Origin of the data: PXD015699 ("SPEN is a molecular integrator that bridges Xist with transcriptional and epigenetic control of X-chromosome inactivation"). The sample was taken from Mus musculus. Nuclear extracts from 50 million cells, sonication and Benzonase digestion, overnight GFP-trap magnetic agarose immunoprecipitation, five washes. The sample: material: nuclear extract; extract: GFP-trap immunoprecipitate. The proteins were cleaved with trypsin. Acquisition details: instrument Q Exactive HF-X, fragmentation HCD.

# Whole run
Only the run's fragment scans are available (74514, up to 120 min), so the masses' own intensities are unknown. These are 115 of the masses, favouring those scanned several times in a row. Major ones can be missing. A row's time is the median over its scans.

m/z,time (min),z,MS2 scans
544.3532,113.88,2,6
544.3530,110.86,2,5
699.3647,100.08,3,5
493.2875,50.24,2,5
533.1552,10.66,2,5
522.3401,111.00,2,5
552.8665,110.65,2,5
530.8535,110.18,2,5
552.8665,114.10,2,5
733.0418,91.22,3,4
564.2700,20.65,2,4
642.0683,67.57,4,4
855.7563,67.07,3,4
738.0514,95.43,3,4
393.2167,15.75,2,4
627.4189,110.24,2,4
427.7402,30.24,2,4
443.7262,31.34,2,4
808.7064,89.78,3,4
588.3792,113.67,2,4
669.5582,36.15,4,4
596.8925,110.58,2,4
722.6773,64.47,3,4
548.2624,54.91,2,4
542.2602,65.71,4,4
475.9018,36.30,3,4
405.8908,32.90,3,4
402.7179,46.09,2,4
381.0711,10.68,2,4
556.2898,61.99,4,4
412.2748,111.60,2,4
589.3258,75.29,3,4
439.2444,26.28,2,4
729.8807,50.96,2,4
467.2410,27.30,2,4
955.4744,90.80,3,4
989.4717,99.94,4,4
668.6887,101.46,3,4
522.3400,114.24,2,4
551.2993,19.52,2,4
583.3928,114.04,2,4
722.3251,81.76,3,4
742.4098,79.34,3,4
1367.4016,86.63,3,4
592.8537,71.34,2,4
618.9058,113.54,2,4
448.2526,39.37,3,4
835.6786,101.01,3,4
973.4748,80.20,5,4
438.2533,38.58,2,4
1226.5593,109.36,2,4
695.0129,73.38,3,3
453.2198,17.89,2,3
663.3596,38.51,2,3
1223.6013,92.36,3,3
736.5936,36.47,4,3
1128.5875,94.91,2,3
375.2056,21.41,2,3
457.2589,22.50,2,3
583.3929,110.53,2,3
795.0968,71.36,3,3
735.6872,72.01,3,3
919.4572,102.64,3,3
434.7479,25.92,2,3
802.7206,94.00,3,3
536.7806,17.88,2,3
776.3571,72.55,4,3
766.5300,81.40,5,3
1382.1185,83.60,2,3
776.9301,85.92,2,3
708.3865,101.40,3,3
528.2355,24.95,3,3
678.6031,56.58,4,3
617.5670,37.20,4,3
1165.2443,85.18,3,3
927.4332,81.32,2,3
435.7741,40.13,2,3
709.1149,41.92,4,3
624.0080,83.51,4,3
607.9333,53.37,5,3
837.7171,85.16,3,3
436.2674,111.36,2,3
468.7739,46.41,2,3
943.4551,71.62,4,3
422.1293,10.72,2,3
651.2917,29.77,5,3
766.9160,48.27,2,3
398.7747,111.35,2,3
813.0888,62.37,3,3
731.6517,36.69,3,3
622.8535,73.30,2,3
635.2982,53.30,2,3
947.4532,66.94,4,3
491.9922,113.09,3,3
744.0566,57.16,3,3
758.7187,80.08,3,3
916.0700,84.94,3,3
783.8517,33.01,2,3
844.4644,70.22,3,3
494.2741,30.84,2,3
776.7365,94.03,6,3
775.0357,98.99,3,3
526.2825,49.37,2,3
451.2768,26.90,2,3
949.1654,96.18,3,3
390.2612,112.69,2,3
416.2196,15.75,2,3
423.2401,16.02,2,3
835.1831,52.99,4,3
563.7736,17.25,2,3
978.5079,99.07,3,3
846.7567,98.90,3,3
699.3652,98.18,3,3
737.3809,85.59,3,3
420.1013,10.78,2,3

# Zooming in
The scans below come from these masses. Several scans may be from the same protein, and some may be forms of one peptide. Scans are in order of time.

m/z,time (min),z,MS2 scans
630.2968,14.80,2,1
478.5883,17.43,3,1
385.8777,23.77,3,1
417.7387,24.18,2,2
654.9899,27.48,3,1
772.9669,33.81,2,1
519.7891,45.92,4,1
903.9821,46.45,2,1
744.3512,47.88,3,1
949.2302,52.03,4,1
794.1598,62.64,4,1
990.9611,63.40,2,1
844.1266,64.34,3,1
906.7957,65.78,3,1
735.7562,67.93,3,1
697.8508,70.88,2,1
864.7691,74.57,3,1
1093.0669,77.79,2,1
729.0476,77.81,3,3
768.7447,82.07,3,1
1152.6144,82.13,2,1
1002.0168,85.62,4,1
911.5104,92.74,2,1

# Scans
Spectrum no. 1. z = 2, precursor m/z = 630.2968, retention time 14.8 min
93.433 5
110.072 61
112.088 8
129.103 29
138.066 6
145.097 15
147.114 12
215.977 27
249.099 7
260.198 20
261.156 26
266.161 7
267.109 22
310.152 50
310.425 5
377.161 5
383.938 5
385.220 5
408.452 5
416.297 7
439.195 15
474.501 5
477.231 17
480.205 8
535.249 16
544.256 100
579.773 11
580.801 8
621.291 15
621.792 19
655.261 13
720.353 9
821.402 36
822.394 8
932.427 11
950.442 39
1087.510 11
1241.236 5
Potential peptides:
  TAHETDKSEGGK [firm, 99%]
Protein: Chromobox protein homolog 1 (Cbx1, P83917)
Matched peaks:
93.433 5 ?
110.072 61 imm H
112.088 8 ?
129.103 29 y1-H2O
138.066 6 ?
145.097 15 a2
147.114 12 y1
215.977 27 ?
249.099 7 internal HE-H2O
260.198 20 ?
261.156 26 y3
266.161 7 ?
267.109 22 internal HE
310.152 50 b3
310.425 5 ?
377.161 5 ?
383.938 5 ?
385.220 5 ?
408.452 5 ?
416.297 7 ?
439.195 15 b4
474.501 5 ?
477.231 17 y5
480.205 8 ?
535.249 16 y10-H2O++
544.256 100 y10++
579.773 11 y11++
580.801 8 ?
621.291 15 p-H2O++
621.792 19 p-NH3++
655.261 13 ?
720.353 9 y7
821.402 36 y8
822.394 8 ?
932.427 11 y9-H2O
950.442 39 y9
1087.510 11 y10
1241.236 5 ?

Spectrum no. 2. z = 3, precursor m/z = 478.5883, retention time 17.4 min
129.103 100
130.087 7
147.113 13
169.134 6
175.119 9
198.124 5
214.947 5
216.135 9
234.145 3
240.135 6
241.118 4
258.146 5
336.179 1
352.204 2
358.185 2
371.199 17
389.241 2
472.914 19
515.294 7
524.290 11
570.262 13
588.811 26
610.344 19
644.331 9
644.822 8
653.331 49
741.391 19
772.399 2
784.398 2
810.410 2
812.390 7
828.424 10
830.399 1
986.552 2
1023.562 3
Potential peptides:
  KEESEKPRGFAR [firm, 98%]
Protein: Chromobox protein homolog 1 (Cbx1, P83917)
Matched peaks:
129.103 100 ?
130.087 7 ?
147.113 13 ?
169.134 6 ?
175.119 9 y1
198.124 5 ?
214.947 5 ?
216.135 9 ?
234.145 3 ?
240.135 6 b2-H2O
241.118 4 b2-NH3
258.146 5 b2
336.179 1 ?
352.204 2 y6++
358.185 2 ?
371.199 17 ?
389.241 2 ?
472.914 19 p-NH3+++
515.294 7 ?
524.290 11 y9++
570.262 13 ?
588.811 26 y10++
610.344 19 ?
644.331 9 y11-H2O++
644.822 8 y11-NH3++
653.331 49 y11++
741.391 19 ?
772.399 2 ?
784.398 2 ?
810.410 2 ?
812.390 7 ?
828.424 10 ?
830.399 1 ?
986.552 2 ?
1023.562 3 ?

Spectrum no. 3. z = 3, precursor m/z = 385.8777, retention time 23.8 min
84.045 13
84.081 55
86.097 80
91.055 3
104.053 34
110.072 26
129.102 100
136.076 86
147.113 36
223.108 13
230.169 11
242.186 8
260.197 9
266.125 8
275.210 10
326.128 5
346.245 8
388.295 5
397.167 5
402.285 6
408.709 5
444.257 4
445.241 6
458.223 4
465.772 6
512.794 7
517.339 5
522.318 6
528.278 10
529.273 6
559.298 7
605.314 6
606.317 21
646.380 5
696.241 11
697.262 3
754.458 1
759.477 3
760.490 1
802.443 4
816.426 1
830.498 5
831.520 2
Potential peptides:
  MGHALEEIKK [firm, 99%]
Protein: KH domain-containing, RNA-binding, signal transduction-associated protein 3 (Khdrbs3, Q9R226)
Matched peaks:
84.045 13 imm E-H2O
84.081 55 imm K-NH3
86.097 80 imm L/I
91.055 3 ?
104.053 34 imm M
110.072 26 imm H
129.102 100 y1-H2O
136.076 86 ?
147.113 36 y1
223.108 13 ?
230.169 11 ?
242.186 8 ?
260.197 9 ?
266.125 8 internal GHA
275.210 10 y2
326.128 5 b3
346.245 8 ?
388.295 5 y3
397.167 5 b4
402.285 6 ?
408.709 5 ?
444.257 4 ?
445.241 6 ?
458.223 4 ?
465.772 6 ?
512.794 7 y9++
517.339 5 y4
522.318 6 ?
528.278 10 ?
529.273 6 ?
559.298 7 ?
605.314 6 ?
606.317 21 ?
646.380 5 y5
696.241 11 ?
697.262 3 ?
754.458 1 ?
759.477 3 ?
760.490 1 ?
802.443 4 ?
816.426 1 ?
830.498 5 y7
831.520 2 ?

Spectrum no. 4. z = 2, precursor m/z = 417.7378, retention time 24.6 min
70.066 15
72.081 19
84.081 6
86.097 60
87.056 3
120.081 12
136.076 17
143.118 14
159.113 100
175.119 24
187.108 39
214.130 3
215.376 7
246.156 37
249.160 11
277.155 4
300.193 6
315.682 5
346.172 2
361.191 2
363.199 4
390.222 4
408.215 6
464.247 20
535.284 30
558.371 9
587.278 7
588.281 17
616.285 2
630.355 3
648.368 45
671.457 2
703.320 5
Potential peptides:
  SVLATTSR [firm, 99%]
Protein: Mitotic deacetylase associated SANT domain protein (Mideas, E9Q2I4)
Matched peaks:
70.066 15 ?
72.081 19 imm V
84.081 6 ?
86.097 60 imm L/I
87.056 3 ?
120.081 12 ?
136.076 17 ?
143.118 14 ?
159.113 100 a2
175.119 24 y1
187.108 39 b2
214.130 3 ?
215.376 7 ?
246.156 37 ?
249.160 11 ?
277.155 4 ?
300.193 6 b3
315.682 5 y6-H2O++
346.172 2 y3-NH3
361.191 2 ?
363.199 4 y3
390.222 4 ?
408.215 6 ?
464.247 20 y4
535.284 30 y5
558.371 9 ?
587.278 7 ?
588.281 17 ?
616.285 2 ?
630.355 3 y6-H2O
648.368 45 y6
671.457 2 ?
703.320 5 ?

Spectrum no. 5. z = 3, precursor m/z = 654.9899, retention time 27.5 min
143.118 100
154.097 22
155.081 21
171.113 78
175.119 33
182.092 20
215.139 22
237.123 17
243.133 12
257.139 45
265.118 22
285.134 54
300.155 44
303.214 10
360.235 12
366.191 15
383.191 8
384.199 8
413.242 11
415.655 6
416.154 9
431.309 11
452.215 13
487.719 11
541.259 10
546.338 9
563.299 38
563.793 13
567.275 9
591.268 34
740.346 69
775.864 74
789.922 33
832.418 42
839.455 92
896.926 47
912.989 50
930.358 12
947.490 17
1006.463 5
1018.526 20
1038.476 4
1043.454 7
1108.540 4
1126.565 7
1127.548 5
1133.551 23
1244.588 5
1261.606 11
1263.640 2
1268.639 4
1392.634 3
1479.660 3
Potential peptides:
  AVELASMQDANGSEEKRK [firm, 99%]
Protein: Mitotic deacetylase associated SANT domain protein (Mideas, E9Q2I4)
Matched peaks:
143.118 100 a2
154.097 22 ?
155.081 21 ?
171.113 78 b2
175.119 33 ?
182.092 20 ?
215.139 22 internal EL-CO
237.123 17 ?
243.133 12 internal EL
257.139 45 ?
265.118 22 ?
285.134 54 ?
300.155 44 b3
303.214 10 y2
360.235 12 ?
366.191 15 ?
383.191 8 ?
384.199 8 ?
413.242 11 b4
415.655 6 ?
416.154 9 ?
431.309 11 y3
452.215 13 ?
487.719 11 ?
541.259 10 ?
546.338 9 ?
563.299 38 ?
563.793 13 ?
567.275 9 y10++
591.268 34 ?
740.346 69 y13++
775.864 74 y14++
789.922 33 ?
832.418 42 ?
839.455 92 ?
896.926 47 y16++
912.989 50 ?
930.358 12 ?
947.490 17 y8
1006.463 5 ?
1018.526 20 y9
1038.476 4 ?
1043.454 7 ?
1108.540 4 ?
1126.565 7 ?
1127.548 5 ?
1133.551 23 y10
1244.588 5 y11-NH3
1261.606 11 y11
1263.640 2 ?
1268.639 4 ?
1392.634 3 ?
1479.660 3 ?

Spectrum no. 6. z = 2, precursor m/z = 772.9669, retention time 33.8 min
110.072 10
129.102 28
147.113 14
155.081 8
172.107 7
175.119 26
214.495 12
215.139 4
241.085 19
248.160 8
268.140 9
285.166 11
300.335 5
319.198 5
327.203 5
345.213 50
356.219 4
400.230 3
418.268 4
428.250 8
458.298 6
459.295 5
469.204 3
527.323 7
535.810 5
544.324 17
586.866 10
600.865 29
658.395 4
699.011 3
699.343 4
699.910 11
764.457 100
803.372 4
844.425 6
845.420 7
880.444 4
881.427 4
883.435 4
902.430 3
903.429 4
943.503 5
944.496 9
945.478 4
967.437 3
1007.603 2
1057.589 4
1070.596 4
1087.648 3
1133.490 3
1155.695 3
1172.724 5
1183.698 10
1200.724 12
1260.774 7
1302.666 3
Potential peptides:
  QRPRPEPLIIPTK [firm, 99%]
Protein: Mitotic deacetylase associated SANT domain protein (Mideas, E9Q2I4)
Matched peaks:
110.072 10 ?
129.102 28 y1-H2O
147.113 14 y1
155.081 8 ?
172.107 7 ?
175.119 26 ?
214.495 12 ?
215.139 4 ?
241.085 19 ?
248.160 8 y2
268.140 9 b2-NH3
285.166 11 b2
300.335 5 ?
319.198 5 ?
327.203 5 y3-H2O
345.213 50 y3
356.219 4 ?
400.230 3 ?
418.268 4 ?
428.250 8 ?
458.298 6 y4
459.295 5 ?
469.204 3 ?
527.323 7 ?
535.810 5 b9-NH3++
544.324 17 b9++
586.866 10 ?
600.865 29 b10++
658.395 4 ?
699.011 3 ?
699.343 4 ?
699.910 11 b12++
764.457 100 p-NH3++
803.372 4 ?
844.425 6 ?
845.420 7 ?
880.444 4 ?
881.427 4 ?
883.435 4 ?
902.430 3 ?
903.429 4 ?
943.503 5 ?
944.496 9 ?
945.478 4 ?
967.437 3 ?
1007.603 2 y9
1057.589 4 ?
1070.596 4 b9-NH3
1087.648 3 b9
1133.490 3 ?
1155.695 3 ?
1172.724 5 a10
1183.698 10 b10-NH3
1200.724 12 b10
1260.774 7 y11
1302.666 3 ?

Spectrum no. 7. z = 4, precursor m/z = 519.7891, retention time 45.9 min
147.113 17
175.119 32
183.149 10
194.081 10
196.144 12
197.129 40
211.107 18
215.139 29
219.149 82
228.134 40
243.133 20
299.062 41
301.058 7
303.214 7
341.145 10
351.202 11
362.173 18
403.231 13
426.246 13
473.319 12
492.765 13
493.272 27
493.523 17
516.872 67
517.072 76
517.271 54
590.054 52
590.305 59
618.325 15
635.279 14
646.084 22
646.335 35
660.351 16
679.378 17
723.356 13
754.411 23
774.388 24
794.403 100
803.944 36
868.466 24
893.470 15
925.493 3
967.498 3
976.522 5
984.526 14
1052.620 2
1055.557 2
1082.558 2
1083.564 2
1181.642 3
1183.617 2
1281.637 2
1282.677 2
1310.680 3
Potential peptides:
  VQLEVGR[+14.0157]PQAPLNSFHAAK [good, 85%]
Protein: Mitotic deacetylase associated SANT domain protein (Mideas, E9Q2I4)
Matched peaks:
147.113 17 y1
175.119 32 ?
183.149 10 ?
194.081 10 ?
196.144 12 ?
197.129 40 ?
211.107 18 b2-NH3
215.139 29 ?
219.149 82 ?
228.134 40 b2
243.133 20 ?
299.062 41 ?
301.058 7 ?
303.214 7 ?
341.145 10 ?
351.202 11 ?
362.173 18 ?
403.231 13 ?
426.246 13 y4
473.319 12 ?
492.765 13 y9++
493.272 27 ?
493.523 17 ?
516.872 67 ?
517.072 76 ?
517.271 54 ?
590.054 52 ?
590.305 59 ?
618.325 15 ?
635.279 14 ?
646.084 22 ?
646.335 35 ?
660.351 16 y6
679.378 17 ?
723.356 13 ?
754.411 23 y14++
774.388 24 y7
794.403 100 ?
803.944 36 y15++
868.466 24 y16++
893.470 15 ?
925.493 3 ?
967.498 3 y9-NH3
976.522 5 ?
984.526 14 y9
1052.620 2 ?
1055.557 2 y10
1082.558 2 ?
1083.564 2 ?
1181.642 3 ?
1183.617 2 y11
1281.637 2 ?
1282.677 2 ?
1310.680 3 ?

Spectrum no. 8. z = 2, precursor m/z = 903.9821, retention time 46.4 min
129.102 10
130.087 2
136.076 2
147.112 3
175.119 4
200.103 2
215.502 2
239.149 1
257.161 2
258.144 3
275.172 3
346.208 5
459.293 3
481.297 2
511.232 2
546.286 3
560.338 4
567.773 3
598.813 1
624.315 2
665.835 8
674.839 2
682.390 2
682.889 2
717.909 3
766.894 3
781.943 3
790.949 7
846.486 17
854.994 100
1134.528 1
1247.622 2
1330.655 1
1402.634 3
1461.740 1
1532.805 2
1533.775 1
Potential peptides:
  RRVS[+79.9663]QEANLLTLAQK [good, 95%]
Protein: Mitotic deacetylase associated SANT domain protein (Mideas, E9Q2I4)
Matched peaks:
129.102 10 y1-H2O
130.087 2 y1-NH3
136.076 2 ?
147.112 3 y1
175.119 4 ?
200.103 2 internal AQ
215.502 2 ?
239.149 1 ?
257.161 2 y2-H2O
258.144 3 y2-NH3
275.172 3 y2
346.208 5 y3
459.293 3 y4
481.297 2 b4-H3PO4
511.232 2 b8++
546.286 3 ?
560.338 4 y5
567.773 3 b9++
598.813 1 ?
624.315 2 b10++
665.835 8 b11-H2O++
674.839 2 b11++
682.390 2 b12-H3PO4++
682.889 2 b12-H3PO4++ iso1
717.909 3 b13-H3PO4++
766.894 3 b13++
781.943 3 b14-H3PO4++
790.949 7 ?
846.486 17 ?
854.994 100 p-H3PO4++
1134.528 1 ?
1247.622 2 b10
1330.655 1 b11-H2O
1402.634 3 ?
1461.740 1 ?
1532.805 2 ?
1533.775 1 ?

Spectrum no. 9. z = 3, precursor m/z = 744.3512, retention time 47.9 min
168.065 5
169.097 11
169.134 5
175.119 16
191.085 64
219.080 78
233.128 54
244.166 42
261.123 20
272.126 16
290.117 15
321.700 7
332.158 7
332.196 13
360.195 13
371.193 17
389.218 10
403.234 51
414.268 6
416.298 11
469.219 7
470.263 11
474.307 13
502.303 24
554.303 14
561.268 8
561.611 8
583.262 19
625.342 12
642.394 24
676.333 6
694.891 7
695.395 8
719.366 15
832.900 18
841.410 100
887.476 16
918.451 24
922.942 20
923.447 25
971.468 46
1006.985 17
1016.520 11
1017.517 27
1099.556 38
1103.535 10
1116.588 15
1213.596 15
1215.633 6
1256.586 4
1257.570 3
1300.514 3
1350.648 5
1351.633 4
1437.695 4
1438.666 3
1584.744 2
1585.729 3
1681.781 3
Potential peptides:
  SMAPYPFSHNPDMNPELRK [firm, 99%]
Protein: Mitotic deacetylase associated SANT domain protein (Mideas, E9Q2I4)
Matched peaks:
168.065 5 ?
169.097 11 internal AP
169.134 5 ?
175.119 16 ?
191.085 64 a2
219.080 78 b2
233.128 54 internal PY-CO
244.166 42 ?
261.123 20 internal PY
272.126 16 ?
290.117 15 b3
321.700 7 y5++
332.158 7 internal APY
332.196 13 ?
360.195 13 ?
371.193 17 ?
389.218 10 ?
403.234 51 ?
414.268 6 ?
416.298 11 y3
469.219 7 internal PFSH
470.263 11 ?
474.307 13 ?
502.303 24 ?
554.303 14 ?
561.268 8 ?
561.611 8 ?
583.262 19 internal PFSHN
625.342 12 ?
642.394 24 y5
676.333 6 ?
694.891 7 ?
695.395 8 ?
719.366 15 ?
832.900 18 y14-NH3++
841.410 100 y14++
887.476 16 y7
918.451 24 ?
922.942 20 y15++
923.447 25 y15++ iso1
971.468 46 y16++
1006.985 17 y17++
1016.520 11 ?
1017.517 27 ?
1099.556 38 y9
1103.535 10 ?
1116.588 15 ?
1213.596 15 y10
1215.633 6 ?
1256.586 4 ?
1257.570 3 ?
1300.514 3 ?
1350.648 5 y11
1351.633 4 ?
1437.695 4 y12
1438.666 3 ?
1584.744 2 ?
1585.729 3 ?
1681.781 3 ?
Probably mixed in: AAEVVVYEAPQPGR/2 at m/z 743.39, with y1 175.119, b3 272.126, b4 371.193, b5 470.263, y5 554.303, y6 625.342, y9 1016.520

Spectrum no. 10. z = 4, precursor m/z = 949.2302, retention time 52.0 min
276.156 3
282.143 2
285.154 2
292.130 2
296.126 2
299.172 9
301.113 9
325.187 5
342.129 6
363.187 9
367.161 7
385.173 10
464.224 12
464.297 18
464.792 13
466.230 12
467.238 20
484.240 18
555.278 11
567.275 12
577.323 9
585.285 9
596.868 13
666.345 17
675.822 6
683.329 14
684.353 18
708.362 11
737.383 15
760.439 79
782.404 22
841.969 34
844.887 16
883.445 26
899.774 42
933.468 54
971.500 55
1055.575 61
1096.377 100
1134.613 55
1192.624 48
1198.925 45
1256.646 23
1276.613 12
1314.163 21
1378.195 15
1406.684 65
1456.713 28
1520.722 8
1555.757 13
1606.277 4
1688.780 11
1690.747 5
Potential peptides:
  TVGPTEVAQVGGADEDGTGLEQYPTEHKPSVIVTRR [good, 90%]
Protein: Mitotic deacetylase associated SANT domain protein (Mideas, E9Q2I4)
Matched peaks:
276.156 3 ?
282.143 2 ?
285.154 2 internal QVG
292.130 2 internal QY
296.126 2 ?
299.172 9 internal VAQ
301.113 9 internal GGAD
325.187 5 ?
342.129 6 ?
363.187 9 ?
367.161 7 ?
385.173 10 internal GPTE
464.224 12 ?
464.297 18 y8++
464.792 13 ?
466.230 12 ?
467.238 20 ?
484.240 18 ?
555.278 11 ?
567.275 12 b6-H2O
577.323 9 ?
585.285 9 b6
596.868 13 y10++
666.345 17 b7-H2O
675.822 6 ?
683.329 14 ?
684.353 18 b7
708.362 11 ?
737.383 15 b8-H2O
760.439 79 y13++
782.404 22 ?
841.969 34 y14++
844.887 16 ?
883.445 26 b9
899.774 42 ?
933.468 54 ?
971.500 55 ?
1055.575 61 y18++
1096.377 100 ?
1134.613 55 y20++
1192.624 48 ?
1198.925 45 ?
1256.646 23 y22++
1276.613 12 ?
1314.163 21 y23++
1378.195 15 y25++
1406.684 65 y26++
1456.713 28 ?
1520.722 8 ?
1555.757 13 y29++
1606.277 4 ?
1688.780 11 ?
1690.747 5 ?

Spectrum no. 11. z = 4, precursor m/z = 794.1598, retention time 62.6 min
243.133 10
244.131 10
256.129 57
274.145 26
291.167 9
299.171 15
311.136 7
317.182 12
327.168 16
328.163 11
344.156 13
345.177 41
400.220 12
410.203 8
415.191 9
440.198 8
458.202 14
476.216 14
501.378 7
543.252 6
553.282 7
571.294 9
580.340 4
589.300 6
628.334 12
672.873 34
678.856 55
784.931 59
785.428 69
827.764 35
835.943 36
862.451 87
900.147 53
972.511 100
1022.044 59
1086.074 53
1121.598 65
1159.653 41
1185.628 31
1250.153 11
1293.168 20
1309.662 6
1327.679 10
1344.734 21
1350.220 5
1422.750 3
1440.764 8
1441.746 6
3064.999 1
Potential peptides:
  TTAAMLSQQAQVSSVKWPSSVMAPGRGLER [good, 90%]
Protein: Mitotic deacetylase associated SANT domain protein (Mideas, E9Q2I4)
Matched peaks:
243.133 10 internal LE
244.131 10 internal TAA
256.129 57 b3-H2O
274.145 26 b3
291.167 9 ?
299.171 15 internal AQV
311.136 7 ?
317.182 12 a4
327.168 16 b4-H2O
328.163 11 internal QQA
344.156 13 internal SQQ
345.177 41 b4
400.220 12 y3-NH3
410.203 8 ?
415.191 9 internal SQQA
440.198 8 ?
458.202 14 b5-H2O
476.216 14 b5
501.378 7 ?
543.252 6 ?
553.282 7 ?
571.294 9 b6-H2O
580.340 4 ?
589.300 6 b6
628.334 12 ?
672.873 34 ?
678.856 55 y13++
784.931 59 ?
785.428 69 ?
827.764 35 ?
835.943 36 y15++
862.451 87 y24+++
900.147 53 y25+++
972.511 100 y18++
1022.044 59 y19++
1086.074 53 y20++
1121.598 65 y21++
1159.653 41 ?
1185.628 31 y22++
1250.153 11 ?
1293.168 20 y24++
1309.662 6 ?
1327.679 10 ?
1344.734 21 ?
1350.220 5 ?
1422.750 3 ?
1440.764 8 ?
1441.746 6 y27-H2O++
3064.999 1 ?

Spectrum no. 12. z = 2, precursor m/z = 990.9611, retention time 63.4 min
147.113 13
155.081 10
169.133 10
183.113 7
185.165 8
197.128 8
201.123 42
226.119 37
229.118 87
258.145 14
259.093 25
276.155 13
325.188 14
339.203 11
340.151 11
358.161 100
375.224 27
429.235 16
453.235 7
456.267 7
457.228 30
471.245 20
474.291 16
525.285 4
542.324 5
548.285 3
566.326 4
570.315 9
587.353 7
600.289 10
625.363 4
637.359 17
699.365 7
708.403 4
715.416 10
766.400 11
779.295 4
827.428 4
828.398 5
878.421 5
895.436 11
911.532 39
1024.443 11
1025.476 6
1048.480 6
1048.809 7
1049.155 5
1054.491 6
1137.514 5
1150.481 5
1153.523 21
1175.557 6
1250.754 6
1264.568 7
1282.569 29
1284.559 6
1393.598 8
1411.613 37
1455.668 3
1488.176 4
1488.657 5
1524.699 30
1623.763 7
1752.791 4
Potential peptides:
  VEEVLEEEEEEYVVEK [firm, 99%]
Protein: Chromobox protein homolog 1 (Cbx1, P83917)
Matched peaks:
147.113 13 y1
155.081 10 ?
169.133 10 ?
183.113 7 ?
185.165 8 ?
197.128 8 ?
201.123 42 a2
226.119 37 ?
229.118 87 b2
258.145 14 y2-H2O
259.093 25 internal EE
276.155 13 y2
325.188 14 ?
339.203 11 ?
340.151 11 b3-H2O
358.161 100 b3
375.224 27 y3
429.235 16 a4
453.235 7 ?
456.267 7 ?
457.228 30 b4
471.245 20 internal EEVL
474.291 16 y4
525.285 4 ?
542.324 5 ?
548.285 3 ?
566.326 4 ?
570.315 9 b5
587.353 7 ?
600.289 10 ?
625.363 4 ?
637.359 17 y5
699.365 7 b6
708.403 4 ?
715.416 10 ?
766.400 11 y6
779.295 4 ?
827.428 4 ?
828.398 5 b7
878.421 5 y7-NH3
895.436 11 y7
911.532 39 ?
1024.443 11 ?
1025.476 6 ?
1048.480 6 ?
1048.809 7 ?
1049.155 5 ?
1054.491 6 ?
1137.514 5 ?
1150.481 5 ?
1153.523 21 y9
1175.557 6 ?
1250.754 6 ?
1264.568 7 y10-H2O
1282.569 29 y10
1284.559 6 ?
1393.598 8 y11-H2O
1411.613 37 y11
1455.668 3 ?
1488.176 4 ?
1488.657 5 ?
1524.699 30 y12
1623.763 7 y13
1752.791 4 y14

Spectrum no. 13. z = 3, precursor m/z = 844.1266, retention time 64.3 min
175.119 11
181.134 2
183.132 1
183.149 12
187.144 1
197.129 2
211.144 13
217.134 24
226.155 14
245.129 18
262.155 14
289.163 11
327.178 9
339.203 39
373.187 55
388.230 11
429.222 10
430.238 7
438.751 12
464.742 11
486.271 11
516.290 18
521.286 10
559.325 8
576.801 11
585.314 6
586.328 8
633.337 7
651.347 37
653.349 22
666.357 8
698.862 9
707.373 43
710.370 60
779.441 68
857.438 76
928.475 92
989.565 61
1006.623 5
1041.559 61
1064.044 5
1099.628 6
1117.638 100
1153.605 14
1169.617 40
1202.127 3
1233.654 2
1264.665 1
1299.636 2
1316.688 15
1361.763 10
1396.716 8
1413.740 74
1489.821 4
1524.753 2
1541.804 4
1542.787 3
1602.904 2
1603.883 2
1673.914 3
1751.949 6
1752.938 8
Potential peptides:
  KPPNQTLPLQPFQLAFGHQVNR [firm, 99%]
Protein: Mitotic deacetylase associated SANT domain protein (Mideas, E9Q2I4)
Matched peaks:
175.119 11 y1
181.134 2 ?
183.132 1 ?
183.149 12 internal LP-CO
187.144 1 ?
197.129 2 ?
211.144 13 internal LP
217.134 24 internal PF-CO
226.155 14 b2
245.129 18 internal PF
262.155 14 ?
289.163 11 y2
327.178 9 y5++
339.203 39 internal PLQ
373.187 55 internal QPF
388.230 11 y3
429.222 10 y7++
430.238 7 b8-NH3++
438.751 12 b8++
464.742 11 y8++
486.271 11 internal LQPF
516.290 18 y4
521.286 10 y9++
559.325 8 b10++
576.801 11 y10-NH3++
585.314 6 y10++
586.328 8 ?
633.337 7 ?
651.347 37 internal PPNQTL
653.349 22 y5
666.357 8 b6
698.862 9 y12-NH3++
707.373 43 y12++
710.370 60 y6
779.441 68 b7
857.438 76 y7
928.475 92 y8
989.565 61 ?
1006.623 5 ?
1041.559 61 y9
1064.044 5 ?
1099.628 6 b10-H2O
1117.638 100 b10
1153.605 14 ?
1169.617 40 y10
1202.127 3 ?
1233.654 2 ?
1264.665 1 ?
1299.636 2 ?
1316.688 15 y11
1361.763 10 b12
1396.716 8 y12-NH3
1413.740 74 y12
1489.821 4 b13
1524.753 2 ?
1541.804 4 y13
1542.787 3 ?
1602.904 2 b14
1603.883 2 ?
1673.914 3 ?
1751.949 6 y15
1752.938 8 y15 iso1

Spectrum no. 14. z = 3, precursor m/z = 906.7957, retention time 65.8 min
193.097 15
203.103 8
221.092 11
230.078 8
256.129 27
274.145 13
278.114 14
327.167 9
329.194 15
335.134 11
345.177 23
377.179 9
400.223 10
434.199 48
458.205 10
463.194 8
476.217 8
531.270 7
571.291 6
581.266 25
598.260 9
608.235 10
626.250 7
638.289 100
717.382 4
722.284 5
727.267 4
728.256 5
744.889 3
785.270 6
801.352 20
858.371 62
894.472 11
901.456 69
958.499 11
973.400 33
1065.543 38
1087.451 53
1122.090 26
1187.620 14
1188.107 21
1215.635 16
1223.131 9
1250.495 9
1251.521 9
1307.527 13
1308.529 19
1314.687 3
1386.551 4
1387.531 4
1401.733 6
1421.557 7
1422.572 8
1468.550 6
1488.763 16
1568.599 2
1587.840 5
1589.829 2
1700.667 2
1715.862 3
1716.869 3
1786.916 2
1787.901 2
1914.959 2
Compared with scan 11, the neutral mass is about 455.24 Da lighter. Recurring here: that scan's b3, b4 and b5. Shifted by that mass, divided by the ion's charge: scan 11's y18++ to 744.889 (y14++ here), y24++ to 1065.543 (y20++ here).
Potential peptides:
  TTAAMLSQQAQVSSVKWPSSVMAPGR [firm, 99%]
Protein: Mitotic deacetylase associated SANT domain protein (Mideas, E9Q2I4)
Matched peaks:
193.097 15 ?
203.103 8 b2
221.092 11 ?
230.078 8 ?
256.129 27 b3-H2O
274.145 13 b3
278.114 14 ?
327.167 9 b4-H2O
329.194 15 y3
335.134 11 ?
345.177 23 b4
377.179 9 ?
400.223 10 y4
434.199 48 ?
458.205 10 b5-H2O
463.194 8 ?
476.217 8 b5
531.270 7 y5
571.291 6 b6-H2O
581.266 25 ?
598.260 9 ?
608.235 10 ?
626.250 7 ?
638.289 100 ?
717.382 4 y7
722.284 5 ?
727.267 4 ?
728.256 5 ?
744.889 3 y14++
785.270 6 ?
801.352 20 ?
858.371 62 ?
894.472 11 ?
901.456 69 y9
958.499 11 ?
973.400 33 ?
1065.543 38 y20++
1087.451 53 ?
1122.090 26 y21++
1187.620 14 y22++
1188.107 21 ?
1215.635 16 y11
1223.131 9 y23++
1250.495 9 ?
1251.521 9 ?
1307.527 13 ?
1308.529 19 ?
1314.687 3 y12
1386.551 4 ?
1387.531 4 ?
1401.733 6 y13
1421.557 7 ?
1422.572 8 ?
1468.550 6 ?
1488.763 16 y14
1568.599 2 ?
1587.840 5 y15
1589.829 2 ?
1700.667 2 ?
1715.862 3 y16
1716.869 3 y16 iso1
1786.916 2 y17
1787.901 2 ?
1914.959 2 b18
Probably mixed in: GAYGGGYGGYDDYNGYNDGYGFGSDR/3 at m/z 906.35, with y3 377.179, y4 434.199, b6 463.194, y5 581.266, y6 638.289, y7 801.352, y8 858.371, y9 973.400, y10 1087.451, y12 1307.527

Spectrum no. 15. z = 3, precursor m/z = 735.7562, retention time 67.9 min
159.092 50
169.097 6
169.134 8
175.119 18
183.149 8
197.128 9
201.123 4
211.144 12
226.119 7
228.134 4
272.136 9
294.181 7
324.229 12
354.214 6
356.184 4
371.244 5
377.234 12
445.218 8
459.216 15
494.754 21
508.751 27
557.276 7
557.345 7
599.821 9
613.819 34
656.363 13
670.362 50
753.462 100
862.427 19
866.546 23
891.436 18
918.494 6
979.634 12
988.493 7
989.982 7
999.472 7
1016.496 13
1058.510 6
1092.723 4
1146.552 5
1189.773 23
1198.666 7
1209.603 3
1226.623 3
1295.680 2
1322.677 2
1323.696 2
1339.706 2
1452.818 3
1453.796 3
Potential peptides:
  RAREESGMVPLIIPVSVPVR [good, 90%]
Protein: Mitotic deacetylase associated SANT domain protein (Mideas, E9Q2I4)
Matched peaks:
159.092 50 ?
169.097 6 ?
169.134 8 internal VP-CO
175.119 18 y1
183.149 8 internal PL-CO
197.128 9 internal VP
201.123 4 ?
211.144 12 internal PL
226.119 7 ?
228.134 4 ?
272.136 9 ?
294.181 7 ?
324.229 12 internal PLI
354.214 6 y3-NH3
356.184 4 b6-H2O++
371.244 5 y3
377.234 12 y7++
445.218 8 ?
459.216 15 b8++
494.754 21 ?
508.751 27 b9++
557.276 7 b10++
557.345 7 y5
599.821 9 ?
613.819 34 b11++
656.363 13 ?
670.362 50 b12++
753.462 100 y7
862.427 19 ?
866.546 23 y8
891.436 18 ?
918.494 6 ?
979.634 12 y9
988.493 7 a9
989.982 7 ?
999.472 7 b9-NH3
1016.496 13 b9
1058.510 6 ?
1092.723 4 y10
1146.552 5 ?
1189.773 23 y11
1198.666 7 ?
1209.603 3 b11-NH3
1226.623 3 b11
1295.680 2 ?
1322.677 2 b12-NH3
1323.696 2 ?
1339.706 2 b12
1452.818 3 b13
1453.796 3 ?

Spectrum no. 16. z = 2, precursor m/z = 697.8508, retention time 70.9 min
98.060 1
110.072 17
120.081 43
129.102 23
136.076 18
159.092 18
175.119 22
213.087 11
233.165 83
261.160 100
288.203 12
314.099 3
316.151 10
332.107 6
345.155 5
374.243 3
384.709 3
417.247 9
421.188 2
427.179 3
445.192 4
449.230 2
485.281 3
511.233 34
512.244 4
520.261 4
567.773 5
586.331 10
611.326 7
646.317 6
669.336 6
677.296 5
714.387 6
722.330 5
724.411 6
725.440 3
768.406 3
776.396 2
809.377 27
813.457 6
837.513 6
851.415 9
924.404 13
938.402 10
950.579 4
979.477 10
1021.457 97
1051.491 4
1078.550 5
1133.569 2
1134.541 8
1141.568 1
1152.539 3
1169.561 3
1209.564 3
Potential peptides:
  FLIPDYNDEIR [firm, 99%]
Protein: KH domain-containing, RNA-binding, signal transduction-associated protein 3 (Khdrbs3, Q9R226)
Matched peaks:
98.060 1 ?
110.072 17 ?
120.081 43 imm F
129.102 23 ?
136.076 18 imm Y
159.092 18 ?
175.119 22 y1
213.087 11 internal PD
233.165 83 a2
261.160 100 b2
288.203 12 y2
314.099 3 ?
316.151 10 ?
332.107 6 ?
345.155 5 ?
374.243 3 b3
384.709 3 ?
417.247 9 y3
421.188 2 ?
427.179 3 ?
445.192 4 ?
449.230 2 ?
485.281 3 ?
511.233 34 y8++
512.244 4 ?
520.261 4 ?
567.773 5 y9++
586.331 10 ?
611.326 7 ?
646.317 6 y5
669.336 6 ?
677.296 5 ?
714.387 6 ?
722.330 5 ?
724.411 6 ?
725.440 3 ?
768.406 3 ?
776.396 2 ?
809.377 27 y6
813.457 6 ?
837.513 6 ?
851.415 9 ?
924.404 13 y7
938.402 10 ?
950.579 4 ?
979.477 10 ?
1021.457 97 y8
1051.491 4 ?
1078.550 5 ?
1133.569 2 ?
1134.541 8 y9
1141.568 1 ?
1152.539 3 ?
1169.561 3 ?
1209.564 3 ?

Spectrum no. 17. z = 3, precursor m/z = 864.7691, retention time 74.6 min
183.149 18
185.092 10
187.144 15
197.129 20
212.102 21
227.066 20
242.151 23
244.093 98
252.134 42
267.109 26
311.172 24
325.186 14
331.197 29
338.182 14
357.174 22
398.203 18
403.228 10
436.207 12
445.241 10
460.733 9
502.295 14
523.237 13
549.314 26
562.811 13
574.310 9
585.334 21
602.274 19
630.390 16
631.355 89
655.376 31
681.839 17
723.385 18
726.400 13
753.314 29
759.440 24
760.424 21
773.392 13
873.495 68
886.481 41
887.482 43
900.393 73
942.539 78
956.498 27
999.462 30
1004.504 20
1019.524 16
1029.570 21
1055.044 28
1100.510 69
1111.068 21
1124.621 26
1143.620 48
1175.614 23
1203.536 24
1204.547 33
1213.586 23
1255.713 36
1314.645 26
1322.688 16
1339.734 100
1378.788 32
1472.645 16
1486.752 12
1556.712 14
Potential peptides:
  KVEEVLEEEEEEYVVEKVLDR [good, 90%]
Protein: Chromobox protein homolog 1 (Cbx1, P83917)
Matched peaks:
183.149 18 ?
185.092 10 ?
187.144 15 ?
197.129 20 ?
212.102 21 ?
227.066 20 ?
242.151 23 ?
244.093 98 ?
252.134 42 ?
267.109 26 ?
311.172 24 ?
325.186 14 ?
331.197 29 ?
338.182 14 ?
357.174 22 ?
398.203 18 ?
403.228 10 y3
436.207 12 ?
445.241 10 ?
460.733 9 ?
502.295 14 y4
523.237 13 ?
549.314 26 ?
562.811 13 ?
574.310 9 ?
585.334 21 b5
602.274 19 ?
630.390 16 y5
631.355 89 ?
655.376 31 ?
681.839 17 ?
723.385 18 ?
726.400 13 ?
753.314 29 ?
759.440 24 y6
760.424 21 ?
773.392 13 ?
873.495 68 ?
886.481 41 ?
887.482 43 ?
900.393 73 ?
942.539 78 ?
956.498 27 b8
999.462 30 ?
1004.504 20 y16++
1019.524 16 ?
1029.570 21 ?
1055.044 28 ?
1100.510 69 ?
1111.068 21 ?
1124.621 26 ?
1143.620 48 ?
1175.614 23 ?
1203.536 24 ?
1204.547 33 ?
1213.586 23 ?
1255.713 36 ?
1314.645 26 ?
1322.688 16 ?
1339.734 100 ?
1378.788 32 ?
1472.645 16 b12
1486.752 12 ?
1556.712 14 ?

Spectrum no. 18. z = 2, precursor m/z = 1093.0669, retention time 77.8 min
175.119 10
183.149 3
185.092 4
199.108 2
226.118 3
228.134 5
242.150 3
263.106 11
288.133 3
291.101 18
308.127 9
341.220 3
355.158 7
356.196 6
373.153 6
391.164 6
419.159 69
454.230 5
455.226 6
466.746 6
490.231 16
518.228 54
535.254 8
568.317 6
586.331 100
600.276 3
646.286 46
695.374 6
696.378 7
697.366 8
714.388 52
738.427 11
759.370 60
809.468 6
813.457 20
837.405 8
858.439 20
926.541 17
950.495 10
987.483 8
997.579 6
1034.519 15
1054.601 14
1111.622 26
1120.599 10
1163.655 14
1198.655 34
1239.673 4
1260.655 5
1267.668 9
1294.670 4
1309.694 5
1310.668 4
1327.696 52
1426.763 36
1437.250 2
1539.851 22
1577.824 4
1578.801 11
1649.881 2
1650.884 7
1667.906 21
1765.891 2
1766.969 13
Potential peptides:
  M[+15.9949]NTSPVLVTVM[+15.9949]LLFMLGMR [tentative, 50%]
  M[+15.9949]NTSPVLVTVMLLFM[+15.9949]LGMR [speculative, 30%]
  M[+15.9949]NTSPVLVTVMLLFMLGM[+15.9949]R [speculative, 5%]
Positional isomers that this scan does not fully resolve.
Protein: T cell receptor alpha variable 6-4 (Trav6-4, A0A075B6B4)
Matched peaks under the best match:
175.119 10 y1
183.149 3 ?
185.092 4 ?
199.108 2 ?
226.118 3 ?
228.134 5 ?
242.150 3 ?
263.106 11 ?
288.133 3 ?
291.101 18 ?
308.127 9 ?
341.220 3 ?
355.158 7 ?
356.196 6 ?
373.153 6 ?
391.164 6 ?
419.159 69 ?
454.230 5 ?
455.226 6 ?
466.746 6 ?
490.231 16 ?
518.228 54 ?
535.254 8 ?
568.317 6 ?
586.331 100 ?
600.276 3 ?
646.286 46 b6
695.374 6 b7-CH4SO
696.378 7 ?
697.366 8 ?
714.388 52 ?
738.427 11 ?
759.370 60 b7
809.468 6 ?
813.457 20 ?
837.405 8 ?
858.439 20 b8
926.541 17 ?
950.495 10 ?
987.483 8 ?
997.579 6 ?
1034.519 15 ?
1054.601 14 ?
1111.622 26 ?
1120.599 10 ?
1163.655 14 ?
1198.655 34 ?
1239.673 4 ?
1260.655 5 ?
1267.668 9 ?
1294.670 4 ?
1309.694 5 y11-H2O
1310.668 4 y11-NH3
1327.696 52 y11
1426.763 36 y12
1437.250 2 ?
1539.851 22 y13
1577.824 4 ?
1578.801 11 ?
1649.881 2 ?
1650.884 7 ?
1667.906 21 ?
1765.891 2 ?
1766.969 13 ?

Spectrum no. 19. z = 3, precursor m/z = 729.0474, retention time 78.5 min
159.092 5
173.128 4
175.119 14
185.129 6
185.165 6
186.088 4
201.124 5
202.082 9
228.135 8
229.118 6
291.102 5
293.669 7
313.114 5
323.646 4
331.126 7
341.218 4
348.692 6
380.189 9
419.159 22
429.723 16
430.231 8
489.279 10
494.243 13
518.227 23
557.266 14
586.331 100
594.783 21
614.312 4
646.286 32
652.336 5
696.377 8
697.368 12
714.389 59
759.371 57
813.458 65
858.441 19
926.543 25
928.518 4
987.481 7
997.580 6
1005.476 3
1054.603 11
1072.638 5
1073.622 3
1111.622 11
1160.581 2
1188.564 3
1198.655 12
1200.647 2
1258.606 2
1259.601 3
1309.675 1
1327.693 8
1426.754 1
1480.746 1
Potential peptides:
  M[+15.9949]NTSPVLVTVM[+15.9949]LLFMLGMR [tentative, 40%]
  M[+15.9949]NTSPVLVTVMLLFM[+15.9949]LGMR [speculative, 15%]
Positional isomers that this scan does not fully resolve.
Protein: T cell receptor alpha variable 6-4 (Trav6-4, A0A075B6B4), if the peptide is right
Matched peaks under the best match:
159.092 5 ?
173.128 4 ?
175.119 14 y1
185.129 6 ?
185.165 6 ?
186.088 4 ?
201.124 5 ?
202.082 9 ?
228.135 8 ?
229.118 6 ?
291.102 5 ?
293.669 7 ?
313.114 5 ?
323.646 4 ?
331.126 7 ?
341.218 4 ?
348.692 6 ?
380.189 9 ?
419.159 22 ?
429.723 16 ?
430.231 8 ?
489.279 10 ?
494.243 13 ?
518.227 23 ?
557.266 14 ?
586.331 100 ?
594.783 21 ?
614.312 4 ?
646.286 32 b6
652.336 5 ?
696.377 8 ?
697.368 12 ?
714.389 59 ?
759.371 57 b7
813.458 65 ?
858.441 19 b8
926.543 25 ?
928.518 4 ?
987.481 7 ?
997.580 6 ?
1005.476 3 ?
1054.603 11 ?
1072.638 5 ?
1073.622 3 ?
1111.622 11 ?
1160.581 2 ?
1188.564 3 b11-NH3
1198.655 12 ?
1200.647 2 ?
1258.606 2 ?
1259.601 3 ?
1309.675 1 y11-H2O
1327.693 8 y11
1426.754 1 y12
1480.746 1 ?

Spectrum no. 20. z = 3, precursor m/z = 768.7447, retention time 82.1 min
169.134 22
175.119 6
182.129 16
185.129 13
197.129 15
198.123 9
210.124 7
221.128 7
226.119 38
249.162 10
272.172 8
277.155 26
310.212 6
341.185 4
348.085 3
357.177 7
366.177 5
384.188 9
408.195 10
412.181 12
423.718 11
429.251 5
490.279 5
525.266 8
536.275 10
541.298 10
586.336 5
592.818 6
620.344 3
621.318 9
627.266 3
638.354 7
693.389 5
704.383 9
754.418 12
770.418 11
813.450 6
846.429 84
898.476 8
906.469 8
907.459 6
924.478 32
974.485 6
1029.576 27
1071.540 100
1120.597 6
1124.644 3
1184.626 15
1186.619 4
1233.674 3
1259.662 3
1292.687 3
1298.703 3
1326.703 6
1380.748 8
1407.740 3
Potential peptides:
  ALLQDPASQPVLPQPQMAFPR [firm, 99%]
Protein: Mitotic deacetylase associated SANT domain protein (Mideas, E9Q2I4)
Matched peaks:
169.134 22 internal PV-CO
175.119 6 y1
182.129 16 ?
185.129 13 b2
197.129 15 internal PV
198.123 9 internal QP-CO
210.124 7 y3++
221.128 7 ?
226.119 38 internal QP
249.162 10 ?
272.172 8 y2
277.155 26 ?
310.212 6 internal PVL
341.185 4 ?
348.085 3 ?
357.177 7 internal LQD
366.177 5 ?
384.188 9 internal PASQ
408.195 10 ?
412.181 12 internal QDPA
423.718 11 y7++
429.251 5 ?
490.279 5 y4
525.266 8 ?
536.275 10 y9++
541.298 10 b5
586.336 5 ?
592.818 6 y10++
620.344 3 b6-H2O
621.318 9 y5
627.266 3 ?
638.354 7 b6
693.389 5 ?
704.383 9 ?
754.418 12 ?
770.418 11 ?
813.450 6 ?
846.429 84 y7
898.476 8 ?
906.469 8 b9-H2O
907.459 6 b9-NH3
924.478 32 b9
974.485 6 y8
1029.576 27 ?
1071.540 100 y9
1120.597 6 b11
1124.644 3 ?
1184.626 15 y10
1186.619 4 ?
1233.674 3 b12
1259.662 3 ?
1292.687 3 ?
1298.703 3 ?
1326.703 6 ?
1380.748 8 y12
1407.740 3 ?

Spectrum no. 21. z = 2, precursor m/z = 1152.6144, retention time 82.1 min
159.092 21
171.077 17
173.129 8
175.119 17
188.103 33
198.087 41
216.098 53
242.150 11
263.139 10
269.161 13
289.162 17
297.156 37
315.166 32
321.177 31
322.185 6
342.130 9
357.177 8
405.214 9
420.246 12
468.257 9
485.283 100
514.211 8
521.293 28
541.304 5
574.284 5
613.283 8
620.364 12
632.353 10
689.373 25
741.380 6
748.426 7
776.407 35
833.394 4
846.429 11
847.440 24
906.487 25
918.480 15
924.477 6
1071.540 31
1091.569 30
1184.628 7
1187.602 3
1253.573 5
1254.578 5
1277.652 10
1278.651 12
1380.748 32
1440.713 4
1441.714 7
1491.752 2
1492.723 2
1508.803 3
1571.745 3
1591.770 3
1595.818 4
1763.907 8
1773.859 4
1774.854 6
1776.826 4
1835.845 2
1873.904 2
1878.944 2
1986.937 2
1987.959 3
The same neutral mass as scan 20, at another charge and at about the same time. Recurring here: scan 20's b5, b9, y1, y7, y9, y10 and y12.
Potential peptides:
  ALLQDPASQPVLPQPQMAFPR [good, 90%]
Protein: Mitotic deacetylase associated SANT domain protein (Mideas, E9Q2I4)
Matched peaks:
159.092 21 ?
171.077 17 ?
173.129 8 ?
175.119 17 y1
188.103 33 ?
198.087 41 ?
216.098 53 ?
242.150 11 ?
263.139 10 ?
269.161 13 ?
289.162 17 ?
297.156 37 ?
315.166 32 ?
321.177 31 ?
322.185 6 ?
342.130 9 ?
357.177 8 ?
405.214 9 ?
420.246 12 ?
468.257 9 ?
485.283 100 ?
514.211 8 ?
521.293 28 ?
541.304 5 b5
574.284 5 ?
613.283 8 ?
620.364 12 ?
632.353 10 ?
689.373 25 ?
741.380 6 ?
748.426 7 ?
776.407 35 ?
833.394 4 ?
846.429 11 y7
847.440 24 ?
906.487 25 ?
918.480 15 ?
924.477 6 b9
1071.540 31 y9
1091.569 30 ?
1184.628 7 y10
1187.602 3 ?
1253.573 5 ?
1254.578 5 ?
1277.652 10 ?
1278.651 12 ?
1380.748 32 y12
1440.713 4 ?
1441.714 7 ?
1491.752 2 ?
1492.723 2 ?
1508.803 3 y13
1571.745 3 ?
1591.770 3 ?
1595.818 4 y14
1763.907 8 y16
1773.859 4 ?
1774.854 6 ?
1776.826 4 ?
1835.845 2 ?
1873.904 2 ?
1878.944 2 y17
1986.937 2 ?
1987.959 3 ?

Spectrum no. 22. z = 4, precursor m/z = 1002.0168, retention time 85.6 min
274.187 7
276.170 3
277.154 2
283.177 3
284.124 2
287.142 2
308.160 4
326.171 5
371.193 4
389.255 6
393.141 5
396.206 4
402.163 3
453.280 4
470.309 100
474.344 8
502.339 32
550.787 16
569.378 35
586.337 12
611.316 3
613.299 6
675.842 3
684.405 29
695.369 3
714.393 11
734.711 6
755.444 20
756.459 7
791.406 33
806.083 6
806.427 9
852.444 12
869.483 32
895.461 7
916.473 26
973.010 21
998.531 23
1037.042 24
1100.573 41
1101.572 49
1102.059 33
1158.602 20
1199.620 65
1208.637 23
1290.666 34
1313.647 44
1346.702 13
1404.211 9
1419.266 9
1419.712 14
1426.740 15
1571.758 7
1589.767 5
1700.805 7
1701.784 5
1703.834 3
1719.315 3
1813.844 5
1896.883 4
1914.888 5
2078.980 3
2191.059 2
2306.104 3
Potential peptides:
  KFLIPDYNDEIRQAQLQELTYLNGGSENADVPVVR [firm, 99%]
Protein: KH domain-containing, RNA-binding, signal transduction-associated protein 3 (Khdrbs3, Q9R226)
Matched peaks:
274.187 7 y2
276.170 3 b2
277.154 2 internal YL
283.177 3 ?
284.124 2 ?
287.142 2 ?
308.160 4 ?
326.171 5 internal IPD
371.193 4 internal LQE
389.255 6 b3
393.141 5 internal DYN
396.206 4 ?
402.163 3 internal SENA
453.280 4 y4-NH3
470.309 100 y4
474.344 8 a4
502.339 32 b4
550.787 16 ?
569.378 35 y5
586.337 12 ?
611.316 3 b15+++
613.299 6 ?
675.842 3 ?
684.405 29 y6
695.369 3 ?
714.393 11 ?
734.711 6 b18+++
755.444 20 y7
756.459 7 ?
791.406 33 ?
806.083 6 b20+++
806.427 9 ?
852.444 12 b14++
869.483 32 y8
895.461 7 ?
916.473 26 b15++
973.010 21 b16++
998.531 23 y9
1037.042 24 b17++
1100.573 41 ?
1101.572 49 b18++
1102.059 33 ?
1158.602 20 ?
1199.620 65 ?
1208.637 23 b20++
1290.666 34 ?
1313.647 44 y13
1346.702 13 b22++
1404.211 9 ?
1419.266 9 ?
1419.712 14 ?
1426.740 15 y14
1571.758 7 ?
1589.767 5 ?
1700.805 7 ?
1701.784 5 ?
1703.834 3 y30++
1719.315 3 ?
1813.844 5 ?
1896.883 4 ?
1914.888 5 ?
2078.980 3 ?
2191.059 2 ?
2306.104 3 ?

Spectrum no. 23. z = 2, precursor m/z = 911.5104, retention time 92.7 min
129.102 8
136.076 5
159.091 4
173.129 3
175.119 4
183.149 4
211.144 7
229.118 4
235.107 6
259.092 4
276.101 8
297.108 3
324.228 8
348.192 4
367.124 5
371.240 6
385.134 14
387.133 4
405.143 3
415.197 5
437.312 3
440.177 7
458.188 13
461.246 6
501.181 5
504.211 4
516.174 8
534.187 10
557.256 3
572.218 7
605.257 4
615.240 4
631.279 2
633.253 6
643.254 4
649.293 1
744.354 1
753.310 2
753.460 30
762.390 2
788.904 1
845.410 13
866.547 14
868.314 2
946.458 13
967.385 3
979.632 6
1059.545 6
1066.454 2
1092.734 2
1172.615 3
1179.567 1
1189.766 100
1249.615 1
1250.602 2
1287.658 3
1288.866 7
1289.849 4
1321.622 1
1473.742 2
Compared with scan 15, this peptide measures about 383.24 Da lighter. Shared peaks include that scan's y1, y3, y7, y8, y9 and y11. Shifted by that mass: scan 15's b9 to 633.253 (b6 here).
Potential peptides:
  EESGMVPLIIPVSVPVR [firm, 99%]
Protein: Mitotic deacetylase associated SANT domain protein (Mideas, E9Q2I4)
Matched peaks:
129.102 8 ?
136.076 5 ?
159.091 4 ?
173.129 3 ?
175.119 4 y1
183.149 4 internal PL-CO
211.144 7 internal PL
229.118 4 ?
235.107 6 ?
259.092 4 b2
276.101 8 internal SGM
297.108 3 ?
324.228 8 internal PLI
348.192 4 ?
367.124 5 ?
371.240 6 y3
385.134 14 b4-H2O
387.133 4 ?
405.143 3 internal ESGM
415.197 5 ?
437.312 3 internal PLII
440.177 7 ?
458.188 13 ?
461.246 6 ?
501.181 5 ?
504.211 4 ?
516.174 8 b5-H2O
534.187 10 b5
557.256 3 ?
572.218 7 ?
605.257 4 a6
615.240 4 b6-H2O
631.279 2 ?
633.253 6 b6
643.254 4 ?
649.293 1 ?
744.354 1 ?
753.310 2 ?
753.460 30 y7
762.390 2 ?
788.904 1 ?
845.410 13 ?
866.547 14 y8
868.314 2 ?
946.458 13 ?
967.385 3 ?
979.632 6 y9
1059.545 6 ?
1066.454 2 ?
1092.734 2 ?
1172.615 3 ?
1179.567 1 ?
1189.766 100 y11
1249.615 1 ?
1250.602 2 ?
1287.658 3 ?
1288.866 7 ?
1289.849 4 ?
1321.622 1 ?
1473.742 2 ?

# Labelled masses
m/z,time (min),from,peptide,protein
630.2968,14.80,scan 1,TAHETDKSEGGK,Cbx1
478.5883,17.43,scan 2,KEESEKPRGFAR,Cbx1
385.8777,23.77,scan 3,MGHALEEIKK,Khdrbs3
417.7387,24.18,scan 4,SVLATTSR,Mideas
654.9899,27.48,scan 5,AVELASMQDANGSEEKRK,Mideas
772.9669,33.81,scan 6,QRPRPEPLIIPTK,Mideas
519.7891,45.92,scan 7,VQLEVGR[+14.0157]PQAPLNSFHAAK,Mideas
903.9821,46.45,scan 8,RRVS[+79.9663]QEANLLTLAQK,Mideas
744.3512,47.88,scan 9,SMAPYPFSHNPDMNPELRK,Mideas
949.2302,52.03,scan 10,TVGPTEVAQVGGADEDGTGLEQYPTEHKPSVIVTRR,Mideas
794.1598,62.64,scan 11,TTAAMLSQQAQVSSVKWPSSVMAPGRGLER,Mideas
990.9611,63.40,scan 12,VEEVLEEEEEEYVVEK,Cbx1
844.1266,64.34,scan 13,KPPNQTLPLQPFQLAFGHQVNR,Mideas
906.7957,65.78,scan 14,TTAAMLSQQAQVSSVKWPSSVMAPGR,Mideas
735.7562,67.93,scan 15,RAREESGMVPLIIPVSVPVR,Mideas
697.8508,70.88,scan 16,FLIPDYNDEIR,Khdrbs3
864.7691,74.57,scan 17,KVEEVLEEEEEEYVVEKVLDR,Cbx1
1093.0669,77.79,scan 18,M[+15.9949]NTSPVLVTVM[+15.9949]LLFMLGMR (site uncertain),Trav6-4
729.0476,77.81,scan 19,M[+15.9949]NTSPVLVTVM[+15.9949]LLFMLGMR (only a guess),"Trav6-4, if the peptide is right"
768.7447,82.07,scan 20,ALLQDPASQPVLPQPQMAFPR,Mideas
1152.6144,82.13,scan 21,ALLQDPASQPVLPQPQMAFPR,Mideas
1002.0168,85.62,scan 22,KFLIPDYNDEIRQAQLQELTYLNGGSENADVPVVR,Khdrbs3
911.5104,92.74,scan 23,EESGMVPLIIPVSVPVR,Mideas

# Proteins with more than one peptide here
- Scans 1, 2, 12 and 17: 4 peptides of Chromobox protein homolog 1 (Cbx1, P83917). These scans cover residues 9-29, 73-84 and 104-115 of its 185 residues.
- Scans 3, 16 and 22: 3 peptides of KH domain-containing, RNA-binding, signal transduction-associated protein 3 (Khdrbs3, Q9R226). These scans cover residues 144-187 of its 346 residues.
- Scans 4, 5, 6, 7, 8, 9, 10, 11, 13, 14, 15, 20, 21 and 23: 13 peptides of Mitotic deacetylase associated SANT domain protein (Mideas, E9Q2I4). These scans cover residues 83-112, 190-230, 300-339, 453-493, 507-562 and 594-606 of its 1089 residues.